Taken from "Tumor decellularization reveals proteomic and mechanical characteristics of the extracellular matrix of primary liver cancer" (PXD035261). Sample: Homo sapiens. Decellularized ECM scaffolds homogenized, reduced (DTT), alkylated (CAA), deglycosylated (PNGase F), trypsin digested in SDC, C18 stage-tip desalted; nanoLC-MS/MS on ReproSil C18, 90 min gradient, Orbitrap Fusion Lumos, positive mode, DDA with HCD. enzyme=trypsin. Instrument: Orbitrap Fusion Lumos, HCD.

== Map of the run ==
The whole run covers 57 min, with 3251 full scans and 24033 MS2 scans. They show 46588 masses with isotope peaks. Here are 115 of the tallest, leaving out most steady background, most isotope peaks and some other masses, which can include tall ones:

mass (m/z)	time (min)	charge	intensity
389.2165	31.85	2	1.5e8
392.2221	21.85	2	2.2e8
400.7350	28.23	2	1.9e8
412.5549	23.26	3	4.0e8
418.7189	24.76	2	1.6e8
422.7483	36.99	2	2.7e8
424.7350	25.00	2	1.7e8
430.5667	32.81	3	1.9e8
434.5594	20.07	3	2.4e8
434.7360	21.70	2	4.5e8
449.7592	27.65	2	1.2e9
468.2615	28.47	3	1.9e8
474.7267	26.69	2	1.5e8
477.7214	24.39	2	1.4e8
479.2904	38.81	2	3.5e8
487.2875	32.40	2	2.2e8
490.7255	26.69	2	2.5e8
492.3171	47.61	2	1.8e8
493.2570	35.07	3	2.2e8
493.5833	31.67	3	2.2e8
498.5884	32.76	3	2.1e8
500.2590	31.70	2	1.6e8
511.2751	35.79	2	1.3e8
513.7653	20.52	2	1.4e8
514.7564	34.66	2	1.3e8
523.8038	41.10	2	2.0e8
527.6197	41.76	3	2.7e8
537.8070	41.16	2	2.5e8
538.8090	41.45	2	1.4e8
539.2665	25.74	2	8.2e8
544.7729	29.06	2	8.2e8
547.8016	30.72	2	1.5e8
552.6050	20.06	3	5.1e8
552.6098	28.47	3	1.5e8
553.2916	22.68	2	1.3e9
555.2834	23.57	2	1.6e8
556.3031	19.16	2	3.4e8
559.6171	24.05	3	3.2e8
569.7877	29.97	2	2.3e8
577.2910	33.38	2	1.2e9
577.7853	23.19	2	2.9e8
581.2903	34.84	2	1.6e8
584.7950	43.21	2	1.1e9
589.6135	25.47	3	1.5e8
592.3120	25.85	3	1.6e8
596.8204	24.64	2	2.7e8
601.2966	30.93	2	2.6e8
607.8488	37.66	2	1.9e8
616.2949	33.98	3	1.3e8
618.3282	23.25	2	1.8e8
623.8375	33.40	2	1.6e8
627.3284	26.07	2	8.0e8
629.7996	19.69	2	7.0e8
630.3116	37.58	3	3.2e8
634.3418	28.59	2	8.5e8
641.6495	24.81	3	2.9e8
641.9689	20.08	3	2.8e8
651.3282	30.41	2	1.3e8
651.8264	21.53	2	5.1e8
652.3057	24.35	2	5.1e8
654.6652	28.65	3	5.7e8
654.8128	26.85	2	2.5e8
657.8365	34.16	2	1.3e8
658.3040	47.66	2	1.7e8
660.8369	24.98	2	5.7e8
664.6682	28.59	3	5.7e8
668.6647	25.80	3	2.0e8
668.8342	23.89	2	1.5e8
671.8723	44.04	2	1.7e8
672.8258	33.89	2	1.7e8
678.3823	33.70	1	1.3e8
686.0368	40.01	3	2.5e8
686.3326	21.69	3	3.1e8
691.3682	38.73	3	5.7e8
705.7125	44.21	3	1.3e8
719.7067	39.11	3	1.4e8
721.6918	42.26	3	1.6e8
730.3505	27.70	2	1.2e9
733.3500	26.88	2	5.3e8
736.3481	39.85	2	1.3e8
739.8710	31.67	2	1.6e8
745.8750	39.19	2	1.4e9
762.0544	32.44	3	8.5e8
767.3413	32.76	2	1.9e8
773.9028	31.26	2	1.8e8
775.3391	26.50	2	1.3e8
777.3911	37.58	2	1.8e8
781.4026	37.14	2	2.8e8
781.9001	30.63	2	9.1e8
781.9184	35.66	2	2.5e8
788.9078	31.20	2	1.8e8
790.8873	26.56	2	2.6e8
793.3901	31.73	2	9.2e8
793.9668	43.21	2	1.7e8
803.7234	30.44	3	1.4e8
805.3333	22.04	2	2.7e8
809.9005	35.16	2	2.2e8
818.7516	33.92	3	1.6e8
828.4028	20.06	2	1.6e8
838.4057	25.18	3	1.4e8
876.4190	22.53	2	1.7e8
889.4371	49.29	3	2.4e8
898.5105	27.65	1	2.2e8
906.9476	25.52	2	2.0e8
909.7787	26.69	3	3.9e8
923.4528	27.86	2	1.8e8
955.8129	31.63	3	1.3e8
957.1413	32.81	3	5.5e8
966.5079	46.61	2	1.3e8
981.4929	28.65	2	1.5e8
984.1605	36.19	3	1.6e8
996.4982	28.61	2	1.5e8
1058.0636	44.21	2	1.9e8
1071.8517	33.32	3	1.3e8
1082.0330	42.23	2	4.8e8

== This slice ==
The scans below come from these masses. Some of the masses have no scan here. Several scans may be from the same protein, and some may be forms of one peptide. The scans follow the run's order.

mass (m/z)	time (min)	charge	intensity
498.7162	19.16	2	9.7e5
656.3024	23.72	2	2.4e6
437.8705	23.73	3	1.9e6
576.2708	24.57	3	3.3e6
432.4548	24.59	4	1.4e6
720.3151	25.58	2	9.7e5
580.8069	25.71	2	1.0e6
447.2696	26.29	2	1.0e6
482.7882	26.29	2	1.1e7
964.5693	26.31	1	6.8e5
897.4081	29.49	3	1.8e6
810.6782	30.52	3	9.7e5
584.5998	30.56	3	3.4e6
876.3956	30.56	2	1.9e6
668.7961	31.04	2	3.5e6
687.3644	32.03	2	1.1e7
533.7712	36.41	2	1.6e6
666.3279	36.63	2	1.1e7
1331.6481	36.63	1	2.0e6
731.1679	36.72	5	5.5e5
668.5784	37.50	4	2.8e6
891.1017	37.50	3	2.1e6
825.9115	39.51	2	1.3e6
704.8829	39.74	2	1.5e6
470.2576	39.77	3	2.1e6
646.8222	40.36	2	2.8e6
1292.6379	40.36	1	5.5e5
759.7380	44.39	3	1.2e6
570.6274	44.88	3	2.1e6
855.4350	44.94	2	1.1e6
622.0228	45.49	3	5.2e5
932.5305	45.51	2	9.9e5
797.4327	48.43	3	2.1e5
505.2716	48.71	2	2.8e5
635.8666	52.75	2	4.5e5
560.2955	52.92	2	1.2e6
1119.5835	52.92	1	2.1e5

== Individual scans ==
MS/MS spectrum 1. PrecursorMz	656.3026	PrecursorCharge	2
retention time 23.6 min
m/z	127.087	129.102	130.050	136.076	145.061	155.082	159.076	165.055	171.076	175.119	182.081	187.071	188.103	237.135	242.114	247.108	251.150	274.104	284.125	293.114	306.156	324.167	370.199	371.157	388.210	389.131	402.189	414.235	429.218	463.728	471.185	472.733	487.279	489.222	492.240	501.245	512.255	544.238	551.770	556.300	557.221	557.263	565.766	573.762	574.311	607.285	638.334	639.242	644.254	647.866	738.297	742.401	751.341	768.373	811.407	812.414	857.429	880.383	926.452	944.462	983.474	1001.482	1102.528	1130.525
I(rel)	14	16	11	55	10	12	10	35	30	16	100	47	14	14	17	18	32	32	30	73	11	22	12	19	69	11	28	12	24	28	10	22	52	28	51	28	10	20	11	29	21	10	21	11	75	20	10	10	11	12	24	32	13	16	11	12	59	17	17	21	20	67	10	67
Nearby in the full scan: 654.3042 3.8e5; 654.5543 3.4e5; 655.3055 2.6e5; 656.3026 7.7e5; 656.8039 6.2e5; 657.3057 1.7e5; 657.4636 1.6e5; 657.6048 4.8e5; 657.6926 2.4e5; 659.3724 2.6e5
Candidate: LHHVSPADSGEY, confident, 99%
Protein: Basement membrane-specific heparan sulfate proteoglycan core protein (HSPG2, P98160)
Ion assignments: 136.08 [Y immonium] | 145.06 [int. SG] | 159.08 [int. AD-CO] | 182.08 [y1] | 187.07 [int. AD] | 237.14 [int. HV] | 251.15 [b2] | 274.10 [int. ADS] | 284.13 [int. PAD] | 293.11 [y2-H2O] | 306.16 [int. HVS-H2O] | 324.17 [int. HVS] | 370.20 [b3-H2O] | 371.16 [int. SPAD] | 388.21 [b3] | 389.13 [int. DSGE] | 429.22 [b8++] | 463.73 [b9-H2O++] | 472.73 [b9++] | 487.28 [b4] | 492.24 [b10-H2O++] | 501.25 [b10++] | 556.30 [b5-H2O] | 557.22 [int. PADSGE] | 565.77 [b11++] | 574.31 [b5] | 738.30 [y7] | 742.40 [b7] | 857.43 [b8] | 926.45 [b9-H2O] | 944.46 [b9] | 983.47 [b10-H2O] | 1001.48 [b10] | 1102.53 [a11] | 1130.53 [b11]

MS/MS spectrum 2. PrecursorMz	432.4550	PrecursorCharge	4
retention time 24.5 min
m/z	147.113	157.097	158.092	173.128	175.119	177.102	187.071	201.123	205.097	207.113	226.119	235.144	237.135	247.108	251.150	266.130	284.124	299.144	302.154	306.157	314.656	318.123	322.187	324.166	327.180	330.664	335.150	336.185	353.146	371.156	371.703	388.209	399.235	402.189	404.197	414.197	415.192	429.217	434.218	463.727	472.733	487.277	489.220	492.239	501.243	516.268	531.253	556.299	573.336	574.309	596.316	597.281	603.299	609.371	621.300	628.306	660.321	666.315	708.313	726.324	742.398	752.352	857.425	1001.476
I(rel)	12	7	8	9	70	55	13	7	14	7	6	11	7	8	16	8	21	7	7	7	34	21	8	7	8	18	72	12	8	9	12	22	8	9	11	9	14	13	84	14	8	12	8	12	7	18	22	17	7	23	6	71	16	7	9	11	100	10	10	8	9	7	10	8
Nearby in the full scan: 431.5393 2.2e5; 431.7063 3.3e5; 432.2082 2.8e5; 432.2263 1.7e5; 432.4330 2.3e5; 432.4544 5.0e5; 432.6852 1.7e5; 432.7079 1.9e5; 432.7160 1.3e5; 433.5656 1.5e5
Compared with scan 1, the neutral mass is about 415.20 Da heavier. Recurring here: scan 1's b4, b5, b7, b8, b8++, b9++, b10 and b10++. Moved by the same mass: that scan's y1 to 597.28 (y4 here).
Candidate: LHHVSPADSGEYVC(+57.02)R, confident, 99%
Protein: Basement membrane-specific heparan sulfate proteoglycan core protein (HSPG2, P98160)
Ion assignments: 158.09 [y1-NH3] | 175.12 [y1] | 187.07 [int. AD] | 237.14 [int. HV] | 251.15 [b2] | 284.12 [int. PAD] | 299.14 [y4++] | 306.16 [int. HVS-H2O] | 318.12 [y2-NH3] | 324.17 [int. HVS] | 327.18 [b6-H2O++] | 335.15 [y2] | 336.19 [b6++] | 371.16 [int. SPAD] | 371.70 [b7++] | 388.21 [b3] | 429.22 [b8++] | 434.22 [y3] | 463.73 [b9-H2O++] | 472.73 [b9++] | 487.28 [b4] | 492.24 [b10-H2O++] | 501.24 [b10++] | 556.30 [b5-H2O] | 574.31 [b5] | 597.28 [y4] | 708.31 [y5-H2O] | 726.32 [y5] | 742.40 [b7] | 857.43 [b8] | 1001.48 [b10]

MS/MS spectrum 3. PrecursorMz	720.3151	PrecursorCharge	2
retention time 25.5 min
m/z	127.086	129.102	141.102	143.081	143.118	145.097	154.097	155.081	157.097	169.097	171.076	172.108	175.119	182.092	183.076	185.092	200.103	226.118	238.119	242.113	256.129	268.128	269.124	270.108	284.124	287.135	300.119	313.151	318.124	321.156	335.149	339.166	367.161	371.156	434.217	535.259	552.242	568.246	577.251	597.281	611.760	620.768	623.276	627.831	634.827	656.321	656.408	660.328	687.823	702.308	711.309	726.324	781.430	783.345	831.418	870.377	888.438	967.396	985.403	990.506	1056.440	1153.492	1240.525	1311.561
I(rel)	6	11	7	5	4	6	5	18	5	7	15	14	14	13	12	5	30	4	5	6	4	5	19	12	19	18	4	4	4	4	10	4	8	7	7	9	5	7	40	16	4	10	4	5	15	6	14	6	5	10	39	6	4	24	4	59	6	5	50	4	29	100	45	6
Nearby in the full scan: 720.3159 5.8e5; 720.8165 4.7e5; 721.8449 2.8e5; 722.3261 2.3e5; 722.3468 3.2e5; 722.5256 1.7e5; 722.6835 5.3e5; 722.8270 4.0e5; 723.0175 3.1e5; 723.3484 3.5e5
Candidate: QASPADSGEYVC(+57.02)R, confident, 99%
Protein: Basement membrane-specific heparan sulfate proteoglycan core protein (HSPG2, P98160)
Ion assignments: 141.10 [int. PA-CO] | 157.10 [int. SP-CO] | 169.10 [int. PA] | 172.11 [a2] | 175.12 [y1] | 182.09 [b2-H2O] | 183.08 [b2-NH3] | 185.09 [int. SP] | 200.10 [b2] | 238.12 [int. ASP-H2O] | 256.13 [int. ASP] | 269.12 [b3-H2O] | 270.11 [b3-NH3] | 284.12 [int. PAD] | 287.14 [b3] | 318.12 [y2-NH3] | 335.15 [y2] | 367.16 [b4-NH3] | 371.16 [int. SPAD] | 434.22 [y3] | 552.24 [b6-H2O] | 568.25 [y10-H2O++] | 577.25 [y10++] | 597.28 [y4] | 611.76 [y11-H2O++] | 620.77 [y11++] | 711.31 [precursor-H2O++] | 726.32 [y5] | 783.35 [y6] | 870.38 [y7] | 967.40 [y8-H2O] | 985.40 [y8] | 1056.44 [y9] | 1153.49 [y10] | 1240.53 [y11] | 1311.56 [y12]

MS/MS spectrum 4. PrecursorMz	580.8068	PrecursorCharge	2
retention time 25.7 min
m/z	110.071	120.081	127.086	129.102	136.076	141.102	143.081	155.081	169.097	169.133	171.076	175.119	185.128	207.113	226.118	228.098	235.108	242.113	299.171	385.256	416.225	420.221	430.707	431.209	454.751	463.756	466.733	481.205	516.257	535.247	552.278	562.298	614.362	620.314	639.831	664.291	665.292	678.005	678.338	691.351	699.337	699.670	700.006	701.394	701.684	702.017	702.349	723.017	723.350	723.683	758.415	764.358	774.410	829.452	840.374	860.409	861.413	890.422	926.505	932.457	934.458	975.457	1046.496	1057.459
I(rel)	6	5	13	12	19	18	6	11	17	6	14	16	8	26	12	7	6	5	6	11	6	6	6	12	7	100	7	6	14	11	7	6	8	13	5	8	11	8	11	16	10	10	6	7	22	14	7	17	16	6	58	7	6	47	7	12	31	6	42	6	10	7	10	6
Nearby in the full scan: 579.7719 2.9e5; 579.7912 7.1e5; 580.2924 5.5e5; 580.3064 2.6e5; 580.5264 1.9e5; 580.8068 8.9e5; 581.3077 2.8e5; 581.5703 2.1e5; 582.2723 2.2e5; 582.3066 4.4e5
Candidate: AYPAGSTQPIR, confident, 99%
Protein: Basement membrane-specific heparan sulfate proteoglycan core protein (HSPG2, P98160)
Ion assignments: 136.08 [Y immonium] | 141.10 [int. PA-CO] | 169.10 [int. PA] | 175.12 [y1] | 207.11 [a2] | 226.12 [int. QP] | 235.11 [b2] | 299.17 [y5-NH3++] | 385.26 [y3] | 454.75 [y9-H2O++] | 463.76 [y9++] | 614.36 [y5] | 701.39 [y6] | 758.42 [y7] | 829.45 [y8] | 926.51 [y9]

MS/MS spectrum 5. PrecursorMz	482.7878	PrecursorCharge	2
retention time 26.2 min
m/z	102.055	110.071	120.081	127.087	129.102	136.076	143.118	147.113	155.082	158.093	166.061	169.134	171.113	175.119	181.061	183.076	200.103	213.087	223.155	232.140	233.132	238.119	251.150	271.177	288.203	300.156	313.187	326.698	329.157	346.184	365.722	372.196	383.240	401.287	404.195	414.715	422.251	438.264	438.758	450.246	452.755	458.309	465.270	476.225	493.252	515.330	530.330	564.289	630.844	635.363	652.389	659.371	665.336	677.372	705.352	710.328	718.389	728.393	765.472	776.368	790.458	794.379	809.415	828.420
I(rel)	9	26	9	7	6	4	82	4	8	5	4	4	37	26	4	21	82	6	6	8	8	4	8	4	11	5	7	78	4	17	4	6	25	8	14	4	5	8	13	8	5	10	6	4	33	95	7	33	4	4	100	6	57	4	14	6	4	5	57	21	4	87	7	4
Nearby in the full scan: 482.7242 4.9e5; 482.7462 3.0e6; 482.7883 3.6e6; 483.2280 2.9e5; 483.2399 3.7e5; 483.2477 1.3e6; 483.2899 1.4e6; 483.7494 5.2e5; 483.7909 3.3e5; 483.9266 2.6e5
Candidate: AQIHGGILR, confident, 99%
Protein: Basement membrane-specific heparan sulfate proteoglycan core protein (HSPG2, P98160)
Ion assignments: 110.07 [H immonium] | 158.09 [y1-NH3] | 175.12 [y1] | 183.08 [b2-NH3] | 200.10 [b2] | 223.16 [int. IH-CO] | 251.15 [int. IH] | 271.18 [y2-NH3] | 288.20 [y2] | 313.19 [b3] | 326.70 [y6++] | 383.24 [y7++] | 401.29 [y3] | 422.25 [a4] | 438.76 [y8-NH3++] | 450.25 [b4] | 458.31 [y4] | 515.33 [y5] | 564.29 [b6] | 635.36 [y6-NH3] | 652.39 [y6] | 677.37 [b7] | 765.47 [y7] | 790.46 [b8]
Another precursor seems to contribute: AVETAFNGR, 2+, precursor 482.75. Ions: 171.11 [b2] | 232.14 [y2] | 300.16 [b3] | 346.18 [y3] | 493.25 [y4] | 665.34 [y6] | 794.38 [y7]

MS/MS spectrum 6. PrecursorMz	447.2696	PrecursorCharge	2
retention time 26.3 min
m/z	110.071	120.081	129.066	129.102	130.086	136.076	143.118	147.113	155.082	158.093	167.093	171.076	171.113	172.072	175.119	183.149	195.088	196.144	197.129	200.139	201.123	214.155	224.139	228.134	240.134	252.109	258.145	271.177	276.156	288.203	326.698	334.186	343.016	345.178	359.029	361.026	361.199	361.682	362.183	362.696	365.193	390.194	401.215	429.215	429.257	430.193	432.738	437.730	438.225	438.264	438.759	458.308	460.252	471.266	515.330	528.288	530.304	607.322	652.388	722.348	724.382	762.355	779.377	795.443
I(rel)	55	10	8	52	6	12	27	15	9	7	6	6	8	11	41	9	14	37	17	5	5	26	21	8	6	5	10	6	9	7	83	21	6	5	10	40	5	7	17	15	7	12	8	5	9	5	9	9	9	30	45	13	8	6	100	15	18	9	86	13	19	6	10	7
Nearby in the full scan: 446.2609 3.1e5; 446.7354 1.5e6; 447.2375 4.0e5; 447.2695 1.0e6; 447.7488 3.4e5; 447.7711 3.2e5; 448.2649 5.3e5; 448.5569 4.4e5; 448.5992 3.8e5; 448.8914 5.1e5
Compared with scan 5, this peptide measures about 71.04 Da lighter. The two peak together, so the shorter may have broken off the longer in the ion source. The peaks in common include that scan's y1, y2, y4, y5, y6 and y6++.
Candidate: QIHGGILR, confident, 99%
Protein: Basement membrane-specific heparan sulfate proteoglycan core protein (HSPG2, P98160)
Ion assignments: 110.07 [H immonium] | 143.12 [int. GI-CO] | 158.09 [y1-NH3] | 167.09 [int. HG-CO] | 171.11 [int. GI] | 175.12 [y1] | 195.09 [int. HG] | 214.16 [a2] | 224.14 [b2-H2O] | 228.13 [int. GGI] | 252.11 [int. HGG] | 271.18 [y2-NH3] | 288.20 [y2] | 326.70 [y6++] | 361.20 [b3-H2O] | 362.18 [b3-NH3] | 365.19 [int. IHGG] | 438.26 [precursor-H2O++] | 438.76 [precursor-NH3++] | 458.31 [y4] | 515.33 [y5] | 652.39 [y6]

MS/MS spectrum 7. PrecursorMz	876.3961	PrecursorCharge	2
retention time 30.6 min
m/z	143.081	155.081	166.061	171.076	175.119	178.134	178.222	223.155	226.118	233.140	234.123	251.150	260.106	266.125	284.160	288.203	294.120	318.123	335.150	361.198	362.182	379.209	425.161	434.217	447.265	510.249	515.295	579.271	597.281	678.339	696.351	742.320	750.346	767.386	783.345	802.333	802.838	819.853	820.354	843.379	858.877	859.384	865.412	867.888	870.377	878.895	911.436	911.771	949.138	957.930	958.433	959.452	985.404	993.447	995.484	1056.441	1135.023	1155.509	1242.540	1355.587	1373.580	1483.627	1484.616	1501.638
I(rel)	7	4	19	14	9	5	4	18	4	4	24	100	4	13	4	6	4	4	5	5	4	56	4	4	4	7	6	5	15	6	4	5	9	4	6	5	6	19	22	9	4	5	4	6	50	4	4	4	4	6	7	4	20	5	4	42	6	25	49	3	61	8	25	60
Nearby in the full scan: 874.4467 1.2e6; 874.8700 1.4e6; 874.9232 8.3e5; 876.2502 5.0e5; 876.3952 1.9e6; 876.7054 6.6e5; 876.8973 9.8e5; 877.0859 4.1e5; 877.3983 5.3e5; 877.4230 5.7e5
Candidate: LHQMSVADSGEYVC(+57.02)R, confident, 99%
Protein: Basement membrane-specific heparan sulfate proteoglycan core protein (HSPG2, P98160)
Ion assignments: 175.12 [y1] | 223.16 [a2] | 233.14 [b2-H2O] | 251.15 [b2] | 260.11 [int. QM] | 266.13 [int. HQ] | 318.12 [y2-NH3] | 335.15 [y2] | 361.20 [b3-H2O] | 362.18 [b3-NH3] | 379.21 [b3] | 434.22 [y3] | 510.25 [b4] | 579.27 [b5-H2O] | 597.28 [b5] | 678.34 [b6-H2O] | 696.35 [b6] | 742.32 [y13-H2O++] | 767.39 [b7] | 783.35 [y6] | 819.85 [y14++] | 820.35 [y14++ M+1] | 867.89 [precursor-NH3++] | 870.38 [y7] | 985.40 [y8] | 1056.44 [y9] | 1155.51 [b11] | 1242.54 [y11] | 1373.58 [y12] | 1483.63 [y13-H2O] | 1484.62 [y13-NH3] | 1501.64 [y13]

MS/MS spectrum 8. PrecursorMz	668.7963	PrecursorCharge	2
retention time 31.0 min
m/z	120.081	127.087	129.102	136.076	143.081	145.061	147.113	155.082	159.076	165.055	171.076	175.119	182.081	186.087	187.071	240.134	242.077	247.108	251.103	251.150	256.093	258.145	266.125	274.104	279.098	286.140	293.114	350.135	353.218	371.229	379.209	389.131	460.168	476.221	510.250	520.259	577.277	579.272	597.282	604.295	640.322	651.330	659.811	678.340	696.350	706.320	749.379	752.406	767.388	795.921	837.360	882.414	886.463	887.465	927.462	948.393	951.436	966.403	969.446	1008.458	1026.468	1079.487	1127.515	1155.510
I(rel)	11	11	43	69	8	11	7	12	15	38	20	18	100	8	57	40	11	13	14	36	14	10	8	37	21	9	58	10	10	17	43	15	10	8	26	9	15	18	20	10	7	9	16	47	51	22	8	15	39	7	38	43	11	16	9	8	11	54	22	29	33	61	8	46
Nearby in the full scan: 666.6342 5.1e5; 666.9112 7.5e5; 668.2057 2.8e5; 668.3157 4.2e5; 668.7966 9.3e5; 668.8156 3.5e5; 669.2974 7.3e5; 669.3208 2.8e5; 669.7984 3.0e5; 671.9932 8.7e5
Compared with scan 7, the neutral mass is about 415.20 Da lighter. Recurring here: scan 7's b2, b3, b4, b5, b6, b7 and b11.
Candidate: LHQMSVADSGEY, confident, 99%
Protein: Basement membrane-specific heparan sulfate proteoglycan core protein (HSPG2, P98160)
Ion assignments: 136.08 [Y immonium] | 145.06 [int. SG] | 159.08 [int. AD-CO] | 182.08 [y1] | 187.07 [int. AD] | 240.13 [int. SVA-H2O] | 251.15 [b2] | 256.09 [int. ADS-H2O] | 258.15 [int. SVA] | 266.13 [int. HQ] | 274.10 [int. ADS] | 286.14 [int. VAD] | 293.11 [y2-H2O] | 350.14 [y3-H2O] | 379.21 [b3] | 389.13 [int. DSGE] | 476.22 [b9-H2O++] | 510.25 [b4] | 579.27 [b5-H2O] | 597.28 [b5] | 678.34 [b6-H2O] | 696.35 [b6] | 749.38 [b7-H2O] | 767.39 [b7] | 882.41 [b8] | 951.44 [b9-H2O] | 969.45 [b9] | 1008.46 [b10-H2O] | 1026.47 [b10] | 1127.52 [a11] | 1155.51 [b11]

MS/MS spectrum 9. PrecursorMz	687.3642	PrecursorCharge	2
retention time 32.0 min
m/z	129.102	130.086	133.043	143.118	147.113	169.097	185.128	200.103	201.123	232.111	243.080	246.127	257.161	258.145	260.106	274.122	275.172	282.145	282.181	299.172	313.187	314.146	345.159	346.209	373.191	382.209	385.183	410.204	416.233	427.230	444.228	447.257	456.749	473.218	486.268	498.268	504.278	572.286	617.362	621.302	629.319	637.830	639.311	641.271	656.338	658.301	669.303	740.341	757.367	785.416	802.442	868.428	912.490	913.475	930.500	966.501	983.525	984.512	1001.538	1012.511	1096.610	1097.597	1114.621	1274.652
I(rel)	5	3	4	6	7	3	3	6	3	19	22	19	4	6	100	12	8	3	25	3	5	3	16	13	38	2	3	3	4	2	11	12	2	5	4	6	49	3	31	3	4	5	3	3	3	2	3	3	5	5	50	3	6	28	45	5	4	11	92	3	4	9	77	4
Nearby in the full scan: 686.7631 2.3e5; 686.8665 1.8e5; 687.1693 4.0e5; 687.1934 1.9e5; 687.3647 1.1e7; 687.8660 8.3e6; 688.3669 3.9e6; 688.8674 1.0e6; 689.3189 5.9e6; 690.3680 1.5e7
Candidate: VC(+57.02)LAQNALGTAQK, confident, 99%
Protein: Basement membrane-specific heparan sulfate proteoglycan core protein (HSPG2, P98160)
Ion assignments: 129.10 [y1-H2O] | 130.09 [y1-NH3] | 133.04 [C(cam) immonium] | 147.11 [y1] | 185.13 [int. LA] | 200.10 [int. AQ] | 232.11 [a2] | 246.13 [int. C(+57.02)L-CO] | 257.16 [y2-H2O] | 258.15 [y2-NH3] | 260.11 [b2] | 274.12 [int. C(+57.02)L] | 275.17 [y2] | 299.17 [int. NAL] | 313.19 [int. LAQ] | 314.15 [int. AQN] | 345.16 [int. C(+57.02)LA] | 346.21 [y3] | 373.19 [b3] | 385.18 [int. AQNA] | 416.23 [a4] | 427.23 [int. LAQN] | 444.23 [b4] | 447.26 [y4] | 456.75 [y9-H2O++] | 473.22 [int. C(+57.02)LAQ] | 486.27 [y5-H2O] | 504.28 [y5] | 572.29 [b5] | 617.36 [y6] | 629.32 [y12-NH3++] | 637.83 [y12++] | 669.30 [b6-NH3] | 740.34 [b7-NH3] | 757.37 [b7] | 785.42 [y8-NH3] | 802.44 [y8] | 912.49 [y9-H2O] | 913.48 [y9-NH3] | 930.50 [y9] | 983.53 [y10-H2O] | 984.51 [y10-NH3] | 1001.54 [y10] | 1096.61 [y11-H2O] | 1097.60 [y11-NH3] | 1114.62 [y11] | 1274.65 [y12]

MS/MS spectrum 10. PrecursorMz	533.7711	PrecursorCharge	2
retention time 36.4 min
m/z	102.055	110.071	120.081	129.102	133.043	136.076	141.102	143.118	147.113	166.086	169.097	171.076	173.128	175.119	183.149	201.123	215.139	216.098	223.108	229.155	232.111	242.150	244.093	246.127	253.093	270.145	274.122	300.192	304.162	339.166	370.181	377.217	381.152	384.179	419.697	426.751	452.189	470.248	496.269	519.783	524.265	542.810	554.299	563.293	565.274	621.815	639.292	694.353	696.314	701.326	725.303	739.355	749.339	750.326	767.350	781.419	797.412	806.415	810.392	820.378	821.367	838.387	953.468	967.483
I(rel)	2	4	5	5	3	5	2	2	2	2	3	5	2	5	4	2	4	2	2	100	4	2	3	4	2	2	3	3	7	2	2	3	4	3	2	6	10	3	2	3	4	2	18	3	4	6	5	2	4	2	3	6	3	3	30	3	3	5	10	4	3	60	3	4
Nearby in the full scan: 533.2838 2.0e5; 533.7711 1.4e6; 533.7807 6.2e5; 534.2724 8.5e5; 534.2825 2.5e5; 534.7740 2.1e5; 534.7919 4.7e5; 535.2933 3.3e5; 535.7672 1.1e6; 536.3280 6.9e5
Candidate: C(+57.02)LIHDGAAPI, confident, 99%
Protein: Basement membrane-specific heparan sulfate proteoglycan core protein (HSPG2, P98160)
Ion assignments: 110.07 [H immonium] | 133.04 [a1] | 141.10 [int. AP-CO] | 169.10 [int. AP] | 229.16 [y2] | 244.09 [int. DGA] | 246.13 [a2] | 253.09 [int. HD] | 274.12 [b2] | 300.19 [y3] | 381.15 [int. HDGA] | 384.18 [b7++] | 419.70 [b8++] | 496.27 [a4] | 524.27 [b4] | 639.29 [b5] | 696.31 [b6] | 739.36 [a7] | 749.34 [b7-H2O] | 767.35 [b7] | 810.39 [a8] | 820.38 [b8-H2O] | 838.39 [b8]

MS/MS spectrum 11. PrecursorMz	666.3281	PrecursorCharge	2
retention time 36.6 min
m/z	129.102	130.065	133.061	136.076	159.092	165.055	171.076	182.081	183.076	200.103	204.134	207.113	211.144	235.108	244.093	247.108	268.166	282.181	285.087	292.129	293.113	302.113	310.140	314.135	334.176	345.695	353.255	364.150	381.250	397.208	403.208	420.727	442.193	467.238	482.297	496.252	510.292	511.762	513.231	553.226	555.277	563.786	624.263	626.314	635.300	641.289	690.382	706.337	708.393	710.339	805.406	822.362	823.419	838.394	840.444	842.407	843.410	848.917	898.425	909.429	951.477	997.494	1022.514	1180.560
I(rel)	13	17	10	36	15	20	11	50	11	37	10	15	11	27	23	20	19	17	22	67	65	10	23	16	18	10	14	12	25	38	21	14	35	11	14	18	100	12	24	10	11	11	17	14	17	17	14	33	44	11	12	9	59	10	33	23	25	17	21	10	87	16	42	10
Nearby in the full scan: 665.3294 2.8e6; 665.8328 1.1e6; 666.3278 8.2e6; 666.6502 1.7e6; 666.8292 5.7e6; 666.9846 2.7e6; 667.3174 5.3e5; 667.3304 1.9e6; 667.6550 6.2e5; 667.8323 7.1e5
Candidate: LPAVEPTDQAQY, confident, 98%
Protein: Basement membrane-specific heparan sulfate proteoglycan core protein (HSPG2, P98160)
Ion assignments: 136.08 [Y immonium] | 182.08 [y1] | 200.10 [int. QA] | 211.14 [b2] | 244.09 [int. DQ] | 268.17 [int. PAV] | 282.18 [b3] | 292.13 [y2-H2O] | 293.11 [y2-NH3] | 310.14 [y2] | 314.14 [int. PTD] | 353.26 [a4] | 364.15 [y3-NH3] | 381.25 [b4] | 397.21 [int. PAVE] | 442.19 [int. PTDQ] | 482.30 [a5] | 510.29 [b5] | 513.23 [int. PTDQA] | 624.26 [y5] | 641.29 [int. PTDQAQ] | 690.38 [b7-H2O] | 708.39 [b7] | 805.41 [b8-H2O] | 822.36 [y7] | 823.42 [b8] | 951.48 [b9] | 1022.51 [b10]

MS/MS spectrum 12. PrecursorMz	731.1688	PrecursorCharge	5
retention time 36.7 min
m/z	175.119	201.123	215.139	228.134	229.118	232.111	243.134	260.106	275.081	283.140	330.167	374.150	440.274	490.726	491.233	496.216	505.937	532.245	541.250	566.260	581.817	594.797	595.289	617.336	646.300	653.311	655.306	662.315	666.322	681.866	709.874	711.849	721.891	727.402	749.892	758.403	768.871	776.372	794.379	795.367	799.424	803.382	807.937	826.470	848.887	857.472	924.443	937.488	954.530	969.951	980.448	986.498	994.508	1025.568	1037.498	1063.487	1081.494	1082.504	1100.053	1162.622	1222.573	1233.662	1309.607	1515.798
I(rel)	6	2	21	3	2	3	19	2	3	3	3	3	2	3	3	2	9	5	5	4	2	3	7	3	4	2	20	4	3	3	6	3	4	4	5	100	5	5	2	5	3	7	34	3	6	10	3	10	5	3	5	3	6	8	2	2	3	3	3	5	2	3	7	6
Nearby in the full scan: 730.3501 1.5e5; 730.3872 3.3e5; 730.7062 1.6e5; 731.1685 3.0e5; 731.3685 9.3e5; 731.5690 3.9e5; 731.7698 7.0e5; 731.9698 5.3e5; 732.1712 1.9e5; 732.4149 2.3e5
Candidate: IEPSSSHVAEGQTLDLNC(+57.02)VVPGQAHAQVTWHKR, confident, 99%
Protein: Basement membrane-specific heparan sulfate proteoglycan core protein (HSPG2, P98160)
Ion assignments: 175.12 [y1] | 201.12 [int. VT] | 215.14 [a2] | 228.13 [int. LN] | 229.12 [int. LD] | 232.11 [int. C(+57.02)V-CO] | 243.13 [b2] | 260.11 [int. C(+57.02)V] | 275.08 [int. NC(+57.02)] | 283.14 [int. PGQ] | 330.17 [int. TLD] | 374.15 [int. NC(+57.02)V] | 440.27 [y3] | 496.22 [int. PSSSH] | 505.94 [y13+++] | 581.82 [y9++] | 595.29 [int. PSSSHV] | 617.34 [y10++] | 653.31 [b13-H2O++] | 662.32 [b13++] | 709.87 [y12++] | 727.40 [y5] | 749.89 [y13-NH3++] | 758.40 [y13++] | 776.37 [b15++] | 799.42 [y14-NH3++] | 807.94 [y14++] | 826.47 [y6] | 857.47 [y15++] | 937.49 [y16++] | 954.53 [y7] | 969.95 [b18++] | 994.51 [y17++] | 1025.57 [y8] | 1037.50 [b10] | 1100.05 [y19-NH3++] | 1162.62 [y9] | 1222.57 [b12] | 1233.66 [y10] | 1515.80 [y13]

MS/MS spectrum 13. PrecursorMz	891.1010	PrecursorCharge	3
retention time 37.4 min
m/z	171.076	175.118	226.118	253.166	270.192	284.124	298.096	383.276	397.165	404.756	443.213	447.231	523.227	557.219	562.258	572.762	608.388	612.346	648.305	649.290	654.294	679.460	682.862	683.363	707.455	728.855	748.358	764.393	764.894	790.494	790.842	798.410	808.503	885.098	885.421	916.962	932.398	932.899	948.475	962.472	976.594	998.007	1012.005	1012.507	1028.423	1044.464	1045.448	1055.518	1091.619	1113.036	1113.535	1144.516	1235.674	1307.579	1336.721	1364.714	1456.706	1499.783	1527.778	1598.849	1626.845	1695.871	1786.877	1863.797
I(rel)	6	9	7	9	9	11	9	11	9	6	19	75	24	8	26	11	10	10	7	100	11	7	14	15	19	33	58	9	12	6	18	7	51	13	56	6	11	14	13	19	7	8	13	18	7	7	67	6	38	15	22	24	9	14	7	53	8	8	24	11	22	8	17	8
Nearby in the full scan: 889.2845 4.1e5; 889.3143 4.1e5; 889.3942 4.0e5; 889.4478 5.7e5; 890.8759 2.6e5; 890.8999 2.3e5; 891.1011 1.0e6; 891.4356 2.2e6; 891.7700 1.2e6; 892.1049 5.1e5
Candidate: LRIPQVTPADSGEYVC(+57.02)HVSN(+0.98)GAGSR, confident, 99%
Protein: Basement membrane-specific heparan sulfate proteoglycan core protein (HSPG2, P98160)
Ion assignments: 175.12 [y1] | 226.12 [int. PQ] | 253.17 [b2-NH3] | 270.19 [b2] | 284.12 [int. PAD] | 298.10 [int. C(+57.02)H] | 383.28 [b3] | 397.17 [int. VC(+57.02)H] | 404.76 [b7++] | 443.21 [y9++] | 447.23 [y5] | 523.23 [y10++] | 557.22 [int. PADSGE] | 562.26 [y6] | 572.76 [y11++] | 608.39 [b5] | 649.29 [y7] | 654.29 [y12++] | 679.46 [a6] | 682.86 [b13++] | 683.36 [b13++ M+1] | 707.46 [b6] | 748.36 [y8] | 764.39 [b14++] | 764.89 [b14++ M+1] | 790.49 [b7-H2O] | 790.84 [y15++] | 808.50 [b7] | 885.10 [precursor-H2O+++] | 885.42 [y9] | 932.40 [y18++] | 932.90 [y18++ M+1] | 962.47 [b17++] | 976.59 [b9] | 1012.01 [b18++] | 1012.51 [b18++ M+1] | 1028.42 [y10-NH3] | 1045.45 [y10] | 1055.52 [b19++] | 1091.62 [b10] | 1113.04 [b20++] | 1113.54 [b20++ M+1] | 1144.52 [y11] | 1235.67 [b12] | 1307.58 [y12] | 1336.72 [a13] | 1364.71 [b13] | 1499.78 [a14] | 1527.78 [b14] | 1598.85 [a15] | 1626.85 [b15] | 1786.88 [b16] | 1863.80 [y18]

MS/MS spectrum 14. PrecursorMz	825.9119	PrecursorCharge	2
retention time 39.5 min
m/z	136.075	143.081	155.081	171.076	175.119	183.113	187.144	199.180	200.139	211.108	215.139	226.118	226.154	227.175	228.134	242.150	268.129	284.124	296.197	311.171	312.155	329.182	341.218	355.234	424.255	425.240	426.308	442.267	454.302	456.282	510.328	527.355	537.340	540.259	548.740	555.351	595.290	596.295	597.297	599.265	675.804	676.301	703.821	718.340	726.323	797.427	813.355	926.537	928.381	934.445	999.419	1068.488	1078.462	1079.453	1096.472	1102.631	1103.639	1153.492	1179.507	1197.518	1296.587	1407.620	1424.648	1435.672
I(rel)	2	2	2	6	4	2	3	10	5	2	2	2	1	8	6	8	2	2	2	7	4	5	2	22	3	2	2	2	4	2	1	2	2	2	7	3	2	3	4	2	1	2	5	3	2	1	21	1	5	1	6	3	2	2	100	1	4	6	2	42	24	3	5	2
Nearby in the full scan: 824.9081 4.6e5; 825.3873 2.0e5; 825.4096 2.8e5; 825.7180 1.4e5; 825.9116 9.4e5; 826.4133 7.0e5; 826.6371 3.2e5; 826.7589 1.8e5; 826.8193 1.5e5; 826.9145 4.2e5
Candidate: LLQVTPADSGEYVCR, confident, 99%
Protein: Basement membrane-specific heparan sulfate proteoglycan core protein (HSPG2, P98160)
Ion assignments: 136.08 [Y immonium] | 175.12 [y1] | 199.18 [a2] | 200.14 [int. QV-CO] | 227.18 [b2] | 228.13 [int. QV] | 242.15 [int. LQ] | 284.12 [int. PAD] | 311.17 [int. QVT-H2O] | 329.18 [int. QVT] | 341.22 [int. LQV] | 355.23 [b3] | 426.31 [a4] | 442.27 [int. LQVT] | 454.30 [b4] | 527.36 [a5] | 537.34 [b5-H2O] | 540.26 [y4] | 548.74 [y10++] | 555.35 [b5] | 599.27 [y11++] | 703.82 [y13-H2O++] | 726.32 [y6] | 813.36 [y7] | 928.38 [y8] | 999.42 [y9] | 1078.46 [y10-H2O] | 1079.45 [y10-NH3] | 1096.47 [y10] | 1179.51 [y11-H2O] | 1197.52 [y11] | 1296.59 [y12] | 1407.62 [y13-NH3] | 1424.65 [y13]

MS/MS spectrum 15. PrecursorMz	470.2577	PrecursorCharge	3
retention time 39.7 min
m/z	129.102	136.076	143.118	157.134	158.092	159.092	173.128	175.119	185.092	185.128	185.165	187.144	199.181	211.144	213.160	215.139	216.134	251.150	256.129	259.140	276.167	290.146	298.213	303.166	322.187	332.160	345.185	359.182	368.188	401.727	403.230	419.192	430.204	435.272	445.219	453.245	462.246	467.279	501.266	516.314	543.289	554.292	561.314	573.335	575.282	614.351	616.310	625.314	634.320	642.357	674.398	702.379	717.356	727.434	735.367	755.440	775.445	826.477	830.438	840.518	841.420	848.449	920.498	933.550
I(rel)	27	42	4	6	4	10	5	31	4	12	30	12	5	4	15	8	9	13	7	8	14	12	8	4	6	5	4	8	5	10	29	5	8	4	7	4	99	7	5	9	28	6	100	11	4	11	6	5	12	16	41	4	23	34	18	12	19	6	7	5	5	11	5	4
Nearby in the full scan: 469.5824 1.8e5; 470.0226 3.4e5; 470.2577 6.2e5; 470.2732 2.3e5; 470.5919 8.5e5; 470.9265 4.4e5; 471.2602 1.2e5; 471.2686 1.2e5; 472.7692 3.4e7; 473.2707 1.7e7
Candidate: SKSPAYTLVWTR, confident, 99%
Protein: Basement membrane-specific heparan sulfate proteoglycan core protein (HSPG2, P98160)
Ion assignments: 136.08 [Y immonium] | 158.09 [y1-NH3] | 159.09 [W immonium] | 175.12 [y1] | 185.09 [int. SP] | 185.17 [int. LV-CO] | 187.14 [int. TL-CO] | 213.16 [int. LV] | 215.14 [int. TL] | 216.13 [b2] | 256.13 [int. SPA] | 259.14 [y2-NH3] | 276.17 [y2] | 303.17 [b3] | 332.16 [int. PAY] | 359.18 [b7-H2O++] | 368.19 [b7++] | 419.19 [int. SPAY] | 445.22 [y3-NH3] | 453.25 [b5-H2O] | 462.25 [y3] | 561.31 [y4] | 616.31 [b6-H2O] | 634.32 [b6] | 674.40 [y5] | 717.36 [b7-H2O] | 735.37 [b7] | 775.45 [y6] | 830.44 [b8-H2O] | 848.45 [b8] | 920.50 [y7-H2O]

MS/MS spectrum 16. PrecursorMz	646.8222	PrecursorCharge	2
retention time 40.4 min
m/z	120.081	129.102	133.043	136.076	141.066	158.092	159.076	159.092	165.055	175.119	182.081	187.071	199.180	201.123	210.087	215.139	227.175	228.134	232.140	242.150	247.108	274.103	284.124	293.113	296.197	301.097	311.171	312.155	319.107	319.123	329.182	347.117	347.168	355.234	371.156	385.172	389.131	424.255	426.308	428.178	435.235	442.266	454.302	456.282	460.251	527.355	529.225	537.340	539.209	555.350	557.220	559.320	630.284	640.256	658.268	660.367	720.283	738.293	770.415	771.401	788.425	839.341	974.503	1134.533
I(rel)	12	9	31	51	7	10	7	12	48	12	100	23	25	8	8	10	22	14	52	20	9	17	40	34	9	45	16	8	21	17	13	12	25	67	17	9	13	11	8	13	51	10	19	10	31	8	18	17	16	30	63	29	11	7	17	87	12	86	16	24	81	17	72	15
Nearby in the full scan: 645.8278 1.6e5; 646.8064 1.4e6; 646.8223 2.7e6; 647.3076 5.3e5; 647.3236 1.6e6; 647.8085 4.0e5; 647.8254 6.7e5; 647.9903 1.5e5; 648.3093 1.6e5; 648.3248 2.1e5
Relative to scan 14, this peptide measures about 358.18 Da lighter. Shared peaks include scan 14's b2, b3, b4 and b5. Moved by the same mass: scan 14's y4 to 182.08 (y1 here), y10 to 738.29 (y7 here), y11 to 839.34 (y8 here).
Candidate: LLQVTPADSGEY, probable, 90%
Protein: Basement membrane-specific heparan sulfate proteoglycan core protein (HSPG2, P98160)
Ion assignments: 136.08 [Y immonium] | 182.08 [y1] | 199.18 [a2] | 227.18 [b2] | 274.10 [int. ADS] | 284.12 [int. PAD] | 293.11 [y2-H2O] | 311.17 [int. QVT-H2O] | 329.18 [int. QVT] | 355.23 [b3] | 371.16 [int. PADS] | 385.17 [int. TPAD] | 389.13 [int. DSGE] | 426.31 [a4] | 428.18 [int. PADSG] | 442.27 [int. LQVT] | 454.30 [b4] | 527.36 [a5] | 537.34 [b5-H2O] | 555.35 [b5] | 557.22 [int. PADSGE] | 720.28 [y7-H2O] | 738.29 [y7] | 839.34 [y8]

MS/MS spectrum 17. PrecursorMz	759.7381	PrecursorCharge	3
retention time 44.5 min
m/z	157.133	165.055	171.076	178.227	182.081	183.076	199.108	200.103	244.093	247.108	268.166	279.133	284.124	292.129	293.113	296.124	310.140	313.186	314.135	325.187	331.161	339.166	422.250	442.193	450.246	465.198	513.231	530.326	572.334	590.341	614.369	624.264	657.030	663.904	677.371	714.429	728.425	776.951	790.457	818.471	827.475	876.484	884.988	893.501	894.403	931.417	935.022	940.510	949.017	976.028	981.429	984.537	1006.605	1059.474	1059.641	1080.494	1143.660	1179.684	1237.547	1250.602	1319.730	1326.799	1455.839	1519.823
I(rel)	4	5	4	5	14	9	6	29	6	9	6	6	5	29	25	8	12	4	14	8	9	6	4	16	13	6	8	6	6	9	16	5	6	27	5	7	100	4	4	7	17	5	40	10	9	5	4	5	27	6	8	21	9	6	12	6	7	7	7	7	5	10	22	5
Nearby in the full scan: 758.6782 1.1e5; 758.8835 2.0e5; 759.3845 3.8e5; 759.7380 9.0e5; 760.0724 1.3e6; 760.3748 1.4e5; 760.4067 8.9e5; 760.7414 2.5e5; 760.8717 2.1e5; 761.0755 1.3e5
Relative to scan 11, this peptide measures about 945.55 Da heavier. The peaks in common include scan 11's y1, y2 and y5. Moved by the same mass: scan 11's b4 to 1326.80 (b13 here), b5 to 1455.84 (b14 here).
Candidate: AQIHGGILRLPAVEPTDQAQY, confident, 99%
Protein: Basement membrane-specific heparan sulfate proteoglycan core protein (HSPG2, P98160)
Ion assignments: 182.08 [y1] | 183.08 [b2-NH3] | 199.11 [int. PT] | 200.10 [b2] | 244.09 [int. DQ] | 268.17 [int. PAV] | 292.13 [y2-H2O] | 293.11 [y2-NH3] | 296.12 [int. PTD-H2O] | 310.14 [y2] | 313.19 [b3] | 314.14 [int. PTD] | 422.25 [a4] | 442.19 [int. PTDQ] | 450.25 [b4] | 513.23 [int. PTDQA] | 530.33 [b10++] | 614.37 [b12++] | 624.26 [y5] | 663.90 [b13++] | 677.37 [b7] | 728.43 [b14++] | 776.95 [b15++] | 790.46 [b8] | 818.47 [b16-H2O++] | 827.48 [b16++] | 884.99 [b17++] | 940.51 [b18-NH3++] | 949.02 [b18++] | 976.03 [b19-NH3++] | 984.54 [b19++] | 1059.64 [b10] | 1326.80 [b13] | 1455.84 [b14]

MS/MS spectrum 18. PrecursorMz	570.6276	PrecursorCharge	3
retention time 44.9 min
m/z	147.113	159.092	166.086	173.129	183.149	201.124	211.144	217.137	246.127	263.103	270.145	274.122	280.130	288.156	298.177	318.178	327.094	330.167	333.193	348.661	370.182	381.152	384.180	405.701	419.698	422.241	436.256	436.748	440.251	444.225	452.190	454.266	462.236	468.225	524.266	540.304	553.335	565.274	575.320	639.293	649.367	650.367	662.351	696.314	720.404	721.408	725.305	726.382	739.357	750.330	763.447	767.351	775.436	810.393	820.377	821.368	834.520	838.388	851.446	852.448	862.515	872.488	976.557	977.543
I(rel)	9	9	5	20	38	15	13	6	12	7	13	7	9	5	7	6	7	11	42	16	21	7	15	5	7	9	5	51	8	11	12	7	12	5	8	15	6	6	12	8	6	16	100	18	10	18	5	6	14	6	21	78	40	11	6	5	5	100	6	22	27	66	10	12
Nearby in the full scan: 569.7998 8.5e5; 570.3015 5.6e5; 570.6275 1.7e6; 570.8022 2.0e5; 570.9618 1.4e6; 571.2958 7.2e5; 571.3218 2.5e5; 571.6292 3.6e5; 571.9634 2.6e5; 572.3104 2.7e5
Compared with scan 10, the neutral mass is about 643.33 Da heavier. Recurring here: that scan's b2, b4, b5, b6, b7, b7++, b8 and b8++. Moved by the same mass: scan 10's y2 to 872.49 (y7 here).
Candidate: C(+57.02)LIHDGAAPISLEWK, confident, 99%
Protein: Basement membrane-specific heparan sulfate proteoglycan core protein (HSPG2, P98160)
Ion assignments: 147.11 [y1] | 159.09 [W immonium] | 173.13 [int. IS-CO] | 183.15 [int. PI-CO] | 201.12 [int. IS] | 211.14 [int. PI] | 246.13 [a2] | 274.12 [b2] | 298.18 [int. PIS] | 330.17 [int. SLE] | 333.19 [y2] | 348.66 [b6++] | 381.15 [int. HDGA] | 384.18 [b7++] | 419.70 [b8++] | 436.75 [y7++] | 444.23 [y3-H2O] | 462.24 [y3] | 468.23 [b9++] | 524.27 [b4] | 540.30 [int. PISLE] | 575.32 [y4] | 639.29 [b5] | 662.35 [y5] | 696.31 [b6] | 726.38 [int. PISLEW] | 739.36 [a7] | 767.35 [b7] | 775.44 [y6] | 810.39 [a8] | 820.38 [b8-H2O] | 838.39 [b8] | 872.49 [y7]
Another precursor seems to contribute: SSIMAFAIGNK, 2+, precursor 569.80. Ions: 288.16 [b3] | 318.18 [y3] | 649.37 [y6] | 720.40 [y7] | 851.45 [y8]

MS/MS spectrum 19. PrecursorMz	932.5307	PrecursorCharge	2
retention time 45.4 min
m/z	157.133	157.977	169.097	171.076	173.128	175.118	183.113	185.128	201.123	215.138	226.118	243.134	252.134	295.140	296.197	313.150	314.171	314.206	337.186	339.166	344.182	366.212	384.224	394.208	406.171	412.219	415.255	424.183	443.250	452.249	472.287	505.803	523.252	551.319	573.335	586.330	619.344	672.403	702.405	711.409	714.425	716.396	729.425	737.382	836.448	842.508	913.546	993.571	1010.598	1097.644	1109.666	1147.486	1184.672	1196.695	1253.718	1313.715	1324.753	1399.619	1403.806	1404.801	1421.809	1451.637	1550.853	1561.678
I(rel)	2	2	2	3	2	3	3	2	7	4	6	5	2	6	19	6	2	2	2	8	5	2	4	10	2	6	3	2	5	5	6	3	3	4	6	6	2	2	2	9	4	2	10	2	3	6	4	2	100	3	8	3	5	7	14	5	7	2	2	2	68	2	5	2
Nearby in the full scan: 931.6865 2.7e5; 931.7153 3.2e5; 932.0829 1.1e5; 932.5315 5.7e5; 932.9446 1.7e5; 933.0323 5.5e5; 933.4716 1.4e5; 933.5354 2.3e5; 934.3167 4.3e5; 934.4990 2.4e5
Candidate: VTIEPAGSVPALGVTPTVR, confident, 99%
Protein: Basement membrane-specific heparan sulfate proteoglycan core protein (HSPG2, P98160)
Ion assignments: 157.13 [int. AL-CO] | 169.10 [int. PA] | 173.13 [a2] | 175.12 [y1] | 183.11 [b2-H2O] | 185.13 [int. AL] | 201.12 [b2] | 215.14 [int. TI] | 226.12 [int. PAG] | 243.13 [int. IE] | 296.20 [b3-H2O] | 313.15 [int. PAGS] | 314.21 [b3] | 344.18 [int. TIE] | 412.22 [int. PAGSV] | 415.26 [a4] | 443.25 [b4] | 472.29 [y4] | 505.80 [y10++] | 573.34 [y5] | 672.40 [y6] | 702.41 [y15-H2O++] | 711.41 [y15++] | 729.43 [y7] | 737.38 [b8-H2O] | 836.45 [b9-H2O] | 842.51 [y8] | 913.55 [y9] | 993.57 [y10-NH3] | 1010.60 [y10] | 1109.67 [y11] | 1196.70 [y12] | 1253.72 [y13] | 1324.75 [y14] | 1403.81 [y15-H2O] | 1404.80 [y15-H2O M+1] | 1421.81 [y15] | 1550.85 [y16]

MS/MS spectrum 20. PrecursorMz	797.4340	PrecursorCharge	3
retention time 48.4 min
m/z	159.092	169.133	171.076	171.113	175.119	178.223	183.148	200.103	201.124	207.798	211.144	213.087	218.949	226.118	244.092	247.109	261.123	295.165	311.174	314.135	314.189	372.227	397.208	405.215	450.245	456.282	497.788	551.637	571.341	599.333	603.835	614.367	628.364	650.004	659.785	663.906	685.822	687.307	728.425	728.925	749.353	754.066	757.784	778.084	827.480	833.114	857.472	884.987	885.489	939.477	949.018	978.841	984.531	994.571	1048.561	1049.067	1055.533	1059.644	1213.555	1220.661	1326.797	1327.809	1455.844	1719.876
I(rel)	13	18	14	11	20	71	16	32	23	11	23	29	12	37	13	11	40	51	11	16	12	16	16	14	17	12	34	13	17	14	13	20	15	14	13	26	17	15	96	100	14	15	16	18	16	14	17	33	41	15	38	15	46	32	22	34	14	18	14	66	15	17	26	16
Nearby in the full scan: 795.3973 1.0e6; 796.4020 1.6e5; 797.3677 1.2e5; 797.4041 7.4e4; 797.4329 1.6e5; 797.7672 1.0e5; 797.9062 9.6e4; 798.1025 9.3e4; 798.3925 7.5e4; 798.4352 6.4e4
Against scan 17, the neutral mass is about 113.09 Da heavier. Shared peaks include scan 17's b13, b13++, b14, b14++, b16++, b17++, b18++ and b19++. Shifted by that mass: scan 17's y1 to 295.17 (y2 here).
Candidate: AQIHGGILRLPAVEPTDQAQYL, confident, 99%
Protein: Basement membrane-specific heparan sulfate proteoglycan core protein (HSPG2, P98160)
Ion assignments: 200.10 [b2] | 295.17 [y2] | 314.14 [int. PTD] | 397.21 [int. PAVE] | 405.22 [y3-H2O] | 450.25 [b4] | 614.37 [b12++] | 663.91 [b13++] | 728.43 [b14++] | 728.93 [b14++ M+1] | 827.48 [b16++] | 857.47 [y15++] | 884.99 [b17++] | 885.49 [b17++ M+1] | 949.02 [b18++] | 984.53 [b19++] | 1048.56 [b20++] | 1049.07 [b20++ M+1] | 1059.64 [b10] | 1326.80 [b13] | 1327.81 [b13 M+1] | 1455.84 [b14]

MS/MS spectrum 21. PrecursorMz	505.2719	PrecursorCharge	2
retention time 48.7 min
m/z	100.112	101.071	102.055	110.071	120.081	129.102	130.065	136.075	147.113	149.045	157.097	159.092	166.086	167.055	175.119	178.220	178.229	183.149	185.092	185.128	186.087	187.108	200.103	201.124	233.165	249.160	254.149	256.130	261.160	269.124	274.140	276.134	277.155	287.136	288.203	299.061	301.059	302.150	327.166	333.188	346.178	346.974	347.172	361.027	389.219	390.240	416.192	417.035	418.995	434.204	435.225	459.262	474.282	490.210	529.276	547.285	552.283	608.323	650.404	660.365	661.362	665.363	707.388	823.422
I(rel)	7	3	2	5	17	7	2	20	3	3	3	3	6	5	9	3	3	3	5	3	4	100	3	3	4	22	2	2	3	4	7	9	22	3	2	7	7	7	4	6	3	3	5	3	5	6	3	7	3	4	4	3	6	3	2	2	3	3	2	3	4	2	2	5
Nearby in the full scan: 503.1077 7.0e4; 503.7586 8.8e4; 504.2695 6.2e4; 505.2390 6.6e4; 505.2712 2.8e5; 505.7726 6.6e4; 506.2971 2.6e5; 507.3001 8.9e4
Candidate: LYIFQASPA, confident, 98%
Protein: Basement membrane-specific heparan sulfate proteoglycan core protein (HSPG2, P98160)
Ion assignments: 101.07 [Q immonium] | 120.08 [F immonium] | 136.08 [Y immonium] | 157.10 [int. SP-CO] | 185.09 [int. SP] | 187.11 [y2] | 200.10 [int. QA] | 233.17 [int. IF-CO] | 249.16 [a2] | 256.13 [y3-H2O] | 261.16 [int. IF] | 269.12 [int. QAS-H2O] | 274.14 [y3] | 276.13 [int. FQ] | 277.16 [b2] | 287.14 [int. QAS] | 327.17 [y4-H2O] | 347.17 [int. FQA] | 389.22 [int. IFQ] | 390.24 [b3] | 434.20 [int. FQAS] | 552.28 [int. YIFQ] | 665.36 [b5]

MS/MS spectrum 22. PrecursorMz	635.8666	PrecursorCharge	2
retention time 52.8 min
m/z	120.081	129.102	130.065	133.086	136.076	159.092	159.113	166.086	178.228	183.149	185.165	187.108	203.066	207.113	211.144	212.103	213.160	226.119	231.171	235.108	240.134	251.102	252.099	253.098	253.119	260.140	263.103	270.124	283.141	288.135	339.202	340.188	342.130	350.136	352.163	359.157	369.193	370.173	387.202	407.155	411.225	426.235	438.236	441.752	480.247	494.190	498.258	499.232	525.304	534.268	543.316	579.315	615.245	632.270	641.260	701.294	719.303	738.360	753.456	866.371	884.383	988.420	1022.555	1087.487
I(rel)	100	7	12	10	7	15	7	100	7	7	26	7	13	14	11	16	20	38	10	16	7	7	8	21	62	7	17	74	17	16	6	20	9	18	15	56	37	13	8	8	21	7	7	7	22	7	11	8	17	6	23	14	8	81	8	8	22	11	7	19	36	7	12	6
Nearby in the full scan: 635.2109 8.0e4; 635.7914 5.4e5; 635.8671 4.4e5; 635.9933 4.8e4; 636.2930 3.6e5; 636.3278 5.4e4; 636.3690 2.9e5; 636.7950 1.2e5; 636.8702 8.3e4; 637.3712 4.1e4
Candidate: VLGSSVPLEASVL, probable, 85%
Protein: Basement membrane-specific heparan sulfate proteoglycan core protein (HSPG2, P98160)
Ion assignments: 185.17 [a2] | 213.16 [b2] | 231.17 [y2] | 339.20 [b4-H2O] | 426.24 [b5-H2O] | 525.30 [b6-H2O] | 543.32 [b6] | 753.46 [b8] | 1022.56 [b11-H2O]

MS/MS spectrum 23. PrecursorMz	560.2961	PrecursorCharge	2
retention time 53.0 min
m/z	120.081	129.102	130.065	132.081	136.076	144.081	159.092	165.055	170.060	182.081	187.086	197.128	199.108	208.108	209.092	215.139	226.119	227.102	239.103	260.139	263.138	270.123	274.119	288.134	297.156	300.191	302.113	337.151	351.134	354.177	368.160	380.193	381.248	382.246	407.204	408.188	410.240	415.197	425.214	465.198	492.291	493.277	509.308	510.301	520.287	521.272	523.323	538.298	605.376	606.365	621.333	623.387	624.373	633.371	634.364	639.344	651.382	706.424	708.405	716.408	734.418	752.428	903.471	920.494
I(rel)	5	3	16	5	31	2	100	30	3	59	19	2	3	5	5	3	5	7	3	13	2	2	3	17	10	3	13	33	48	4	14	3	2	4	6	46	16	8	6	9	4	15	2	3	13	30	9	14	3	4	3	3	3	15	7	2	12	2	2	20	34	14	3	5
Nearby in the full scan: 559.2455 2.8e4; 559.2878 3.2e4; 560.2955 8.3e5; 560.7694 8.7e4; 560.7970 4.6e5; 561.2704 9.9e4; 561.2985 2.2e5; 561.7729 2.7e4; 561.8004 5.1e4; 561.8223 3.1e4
Candidate: QPQAIITWY, confident, 99%
Protein: Basement membrane-specific heparan sulfate proteoglycan core protein (HSPG2, P98160)
Ion assignments: 136.08 [Y immonium] | 159.09 [W immonium] | 182.08 [y1] | 197.13 [int. IT-H2O] | 208.11 [b2-H2O] | 209.09 [b2-NH3] | 215.14 [int. IT] | 226.12 [b2] | 260.14 [int. TW-CO] | 270.12 [int. TW-H2O] | 288.13 [int. TW] | 297.16 [int. PQA] | 337.15 [b3-NH3] | 354.18 [b3] | 368.16 [y2] | 407.20 [b4-H2O] | 408.19 [b4-NH3] | 410.24 [int. PQAI] | 425.21 [b4] | 510.30 [a5] | 520.29 [b5-H2O] | 521.27 [b5-NH3] | 523.32 [int. PQAII] | 538.30 [b5] | 623.39 [a6] | 624.37 [int. PQAIIT] | 633.37 [b6-H2O] | 651.38 [b6] | 734.42 [b7-H2O] | 752.43 [b7] | 920.49 [b8-H2O]

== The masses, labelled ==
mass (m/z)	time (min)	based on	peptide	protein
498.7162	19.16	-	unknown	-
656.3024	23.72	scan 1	LHHVSPADSGEY	HSPG2
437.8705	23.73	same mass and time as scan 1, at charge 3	LHHVSPADSGEY	HSPG2
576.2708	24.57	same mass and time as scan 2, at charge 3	LHHVSPADSGEYVC(+57.02)R	HSPG2
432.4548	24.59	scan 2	LHHVSPADSGEYVC(+57.02)R	HSPG2
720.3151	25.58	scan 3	QASPADSGEYVC(+57.02)R	HSPG2
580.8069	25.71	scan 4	AYPAGSTQPIR	HSPG2
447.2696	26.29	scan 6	QIHGGILR	HSPG2
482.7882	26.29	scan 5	AQIHGGILR	HSPG2
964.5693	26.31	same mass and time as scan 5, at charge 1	AQIHGGILR	HSPG2
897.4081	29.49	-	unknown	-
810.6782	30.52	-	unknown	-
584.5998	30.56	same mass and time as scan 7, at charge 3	LHQMSVADSGEYVC(+57.02)R	HSPG2
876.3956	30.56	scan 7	LHQMSVADSGEYVC(+57.02)R	HSPG2
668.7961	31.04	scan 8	LHQMSVADSGEY	HSPG2
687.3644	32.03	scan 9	VC(+57.02)LAQNALGTAQK	HSPG2
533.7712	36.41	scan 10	C(+57.02)LIHDGAAPI	HSPG2
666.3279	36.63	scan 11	LPAVEPTDQAQY	HSPG2
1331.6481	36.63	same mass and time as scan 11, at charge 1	LPAVEPTDQAQY	HSPG2
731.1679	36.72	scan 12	IEPSSSHVAEGQTLDLNC(+57.02)VVPGQAHAQVTWHKR	HSPG2
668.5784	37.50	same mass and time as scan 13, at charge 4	LRIPQVTPADSGEYVC(+57.02)HVSN(+0.98)GAGSR	HSPG2
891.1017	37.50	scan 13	LRIPQVTPADSGEYVC(+57.02)HVSN(+0.98)GAGSR	HSPG2
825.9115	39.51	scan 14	LLQVTPADSGEYVCR	HSPG2
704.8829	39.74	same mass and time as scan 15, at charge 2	SKSPAYTLVWTR	HSPG2
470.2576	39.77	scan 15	SKSPAYTLVWTR	HSPG2
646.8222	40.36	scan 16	LLQVTPADSGEY	HSPG2
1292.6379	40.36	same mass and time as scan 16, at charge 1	LLQVTPADSGEY	HSPG2
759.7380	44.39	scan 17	AQIHGGILRLPAVEPTDQAQY	HSPG2
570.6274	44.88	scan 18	C(+57.02)LIHDGAAPISLEWK	HSPG2
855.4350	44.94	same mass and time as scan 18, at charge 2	C(+57.02)LIHDGAAPISLEWK	HSPG2
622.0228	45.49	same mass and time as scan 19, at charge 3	VTIEPAGSVPALGVTPTVR	HSPG2
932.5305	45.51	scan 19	VTIEPAGSVPALGVTPTVR	HSPG2
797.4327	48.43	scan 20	AQIHGGILRLPAVEPTDQAQYL	HSPG2
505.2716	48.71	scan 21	LYIFQASPA	HSPG2
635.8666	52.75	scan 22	VLGSSVPLEASVL	HSPG2
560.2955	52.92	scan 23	QPQAIITWY	HSPG2
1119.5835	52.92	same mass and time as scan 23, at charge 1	QPQAIITWY	HSPG2

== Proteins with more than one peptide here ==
- Scans 1, 2, 3, 4, 5, 6, 7, 8, 9, 10, 11, 12, 13, 14, 15, 16, 17, 18, 19, 20, 21, 22 and 23: 23 peptides of Basement membrane-specific heparan sulfate proteoglycan core protein (HSPG2, P98160). These scans cover residues 1797-1808, 1911-1932, 2156-2188, 2296-2304, 2334-2344, 2396-2440, 2490-2504, 2585-2609, 2656-2664, 2683-2697, 2780-2794, 3043-3057 and 3184-3196 of its 4391 residues.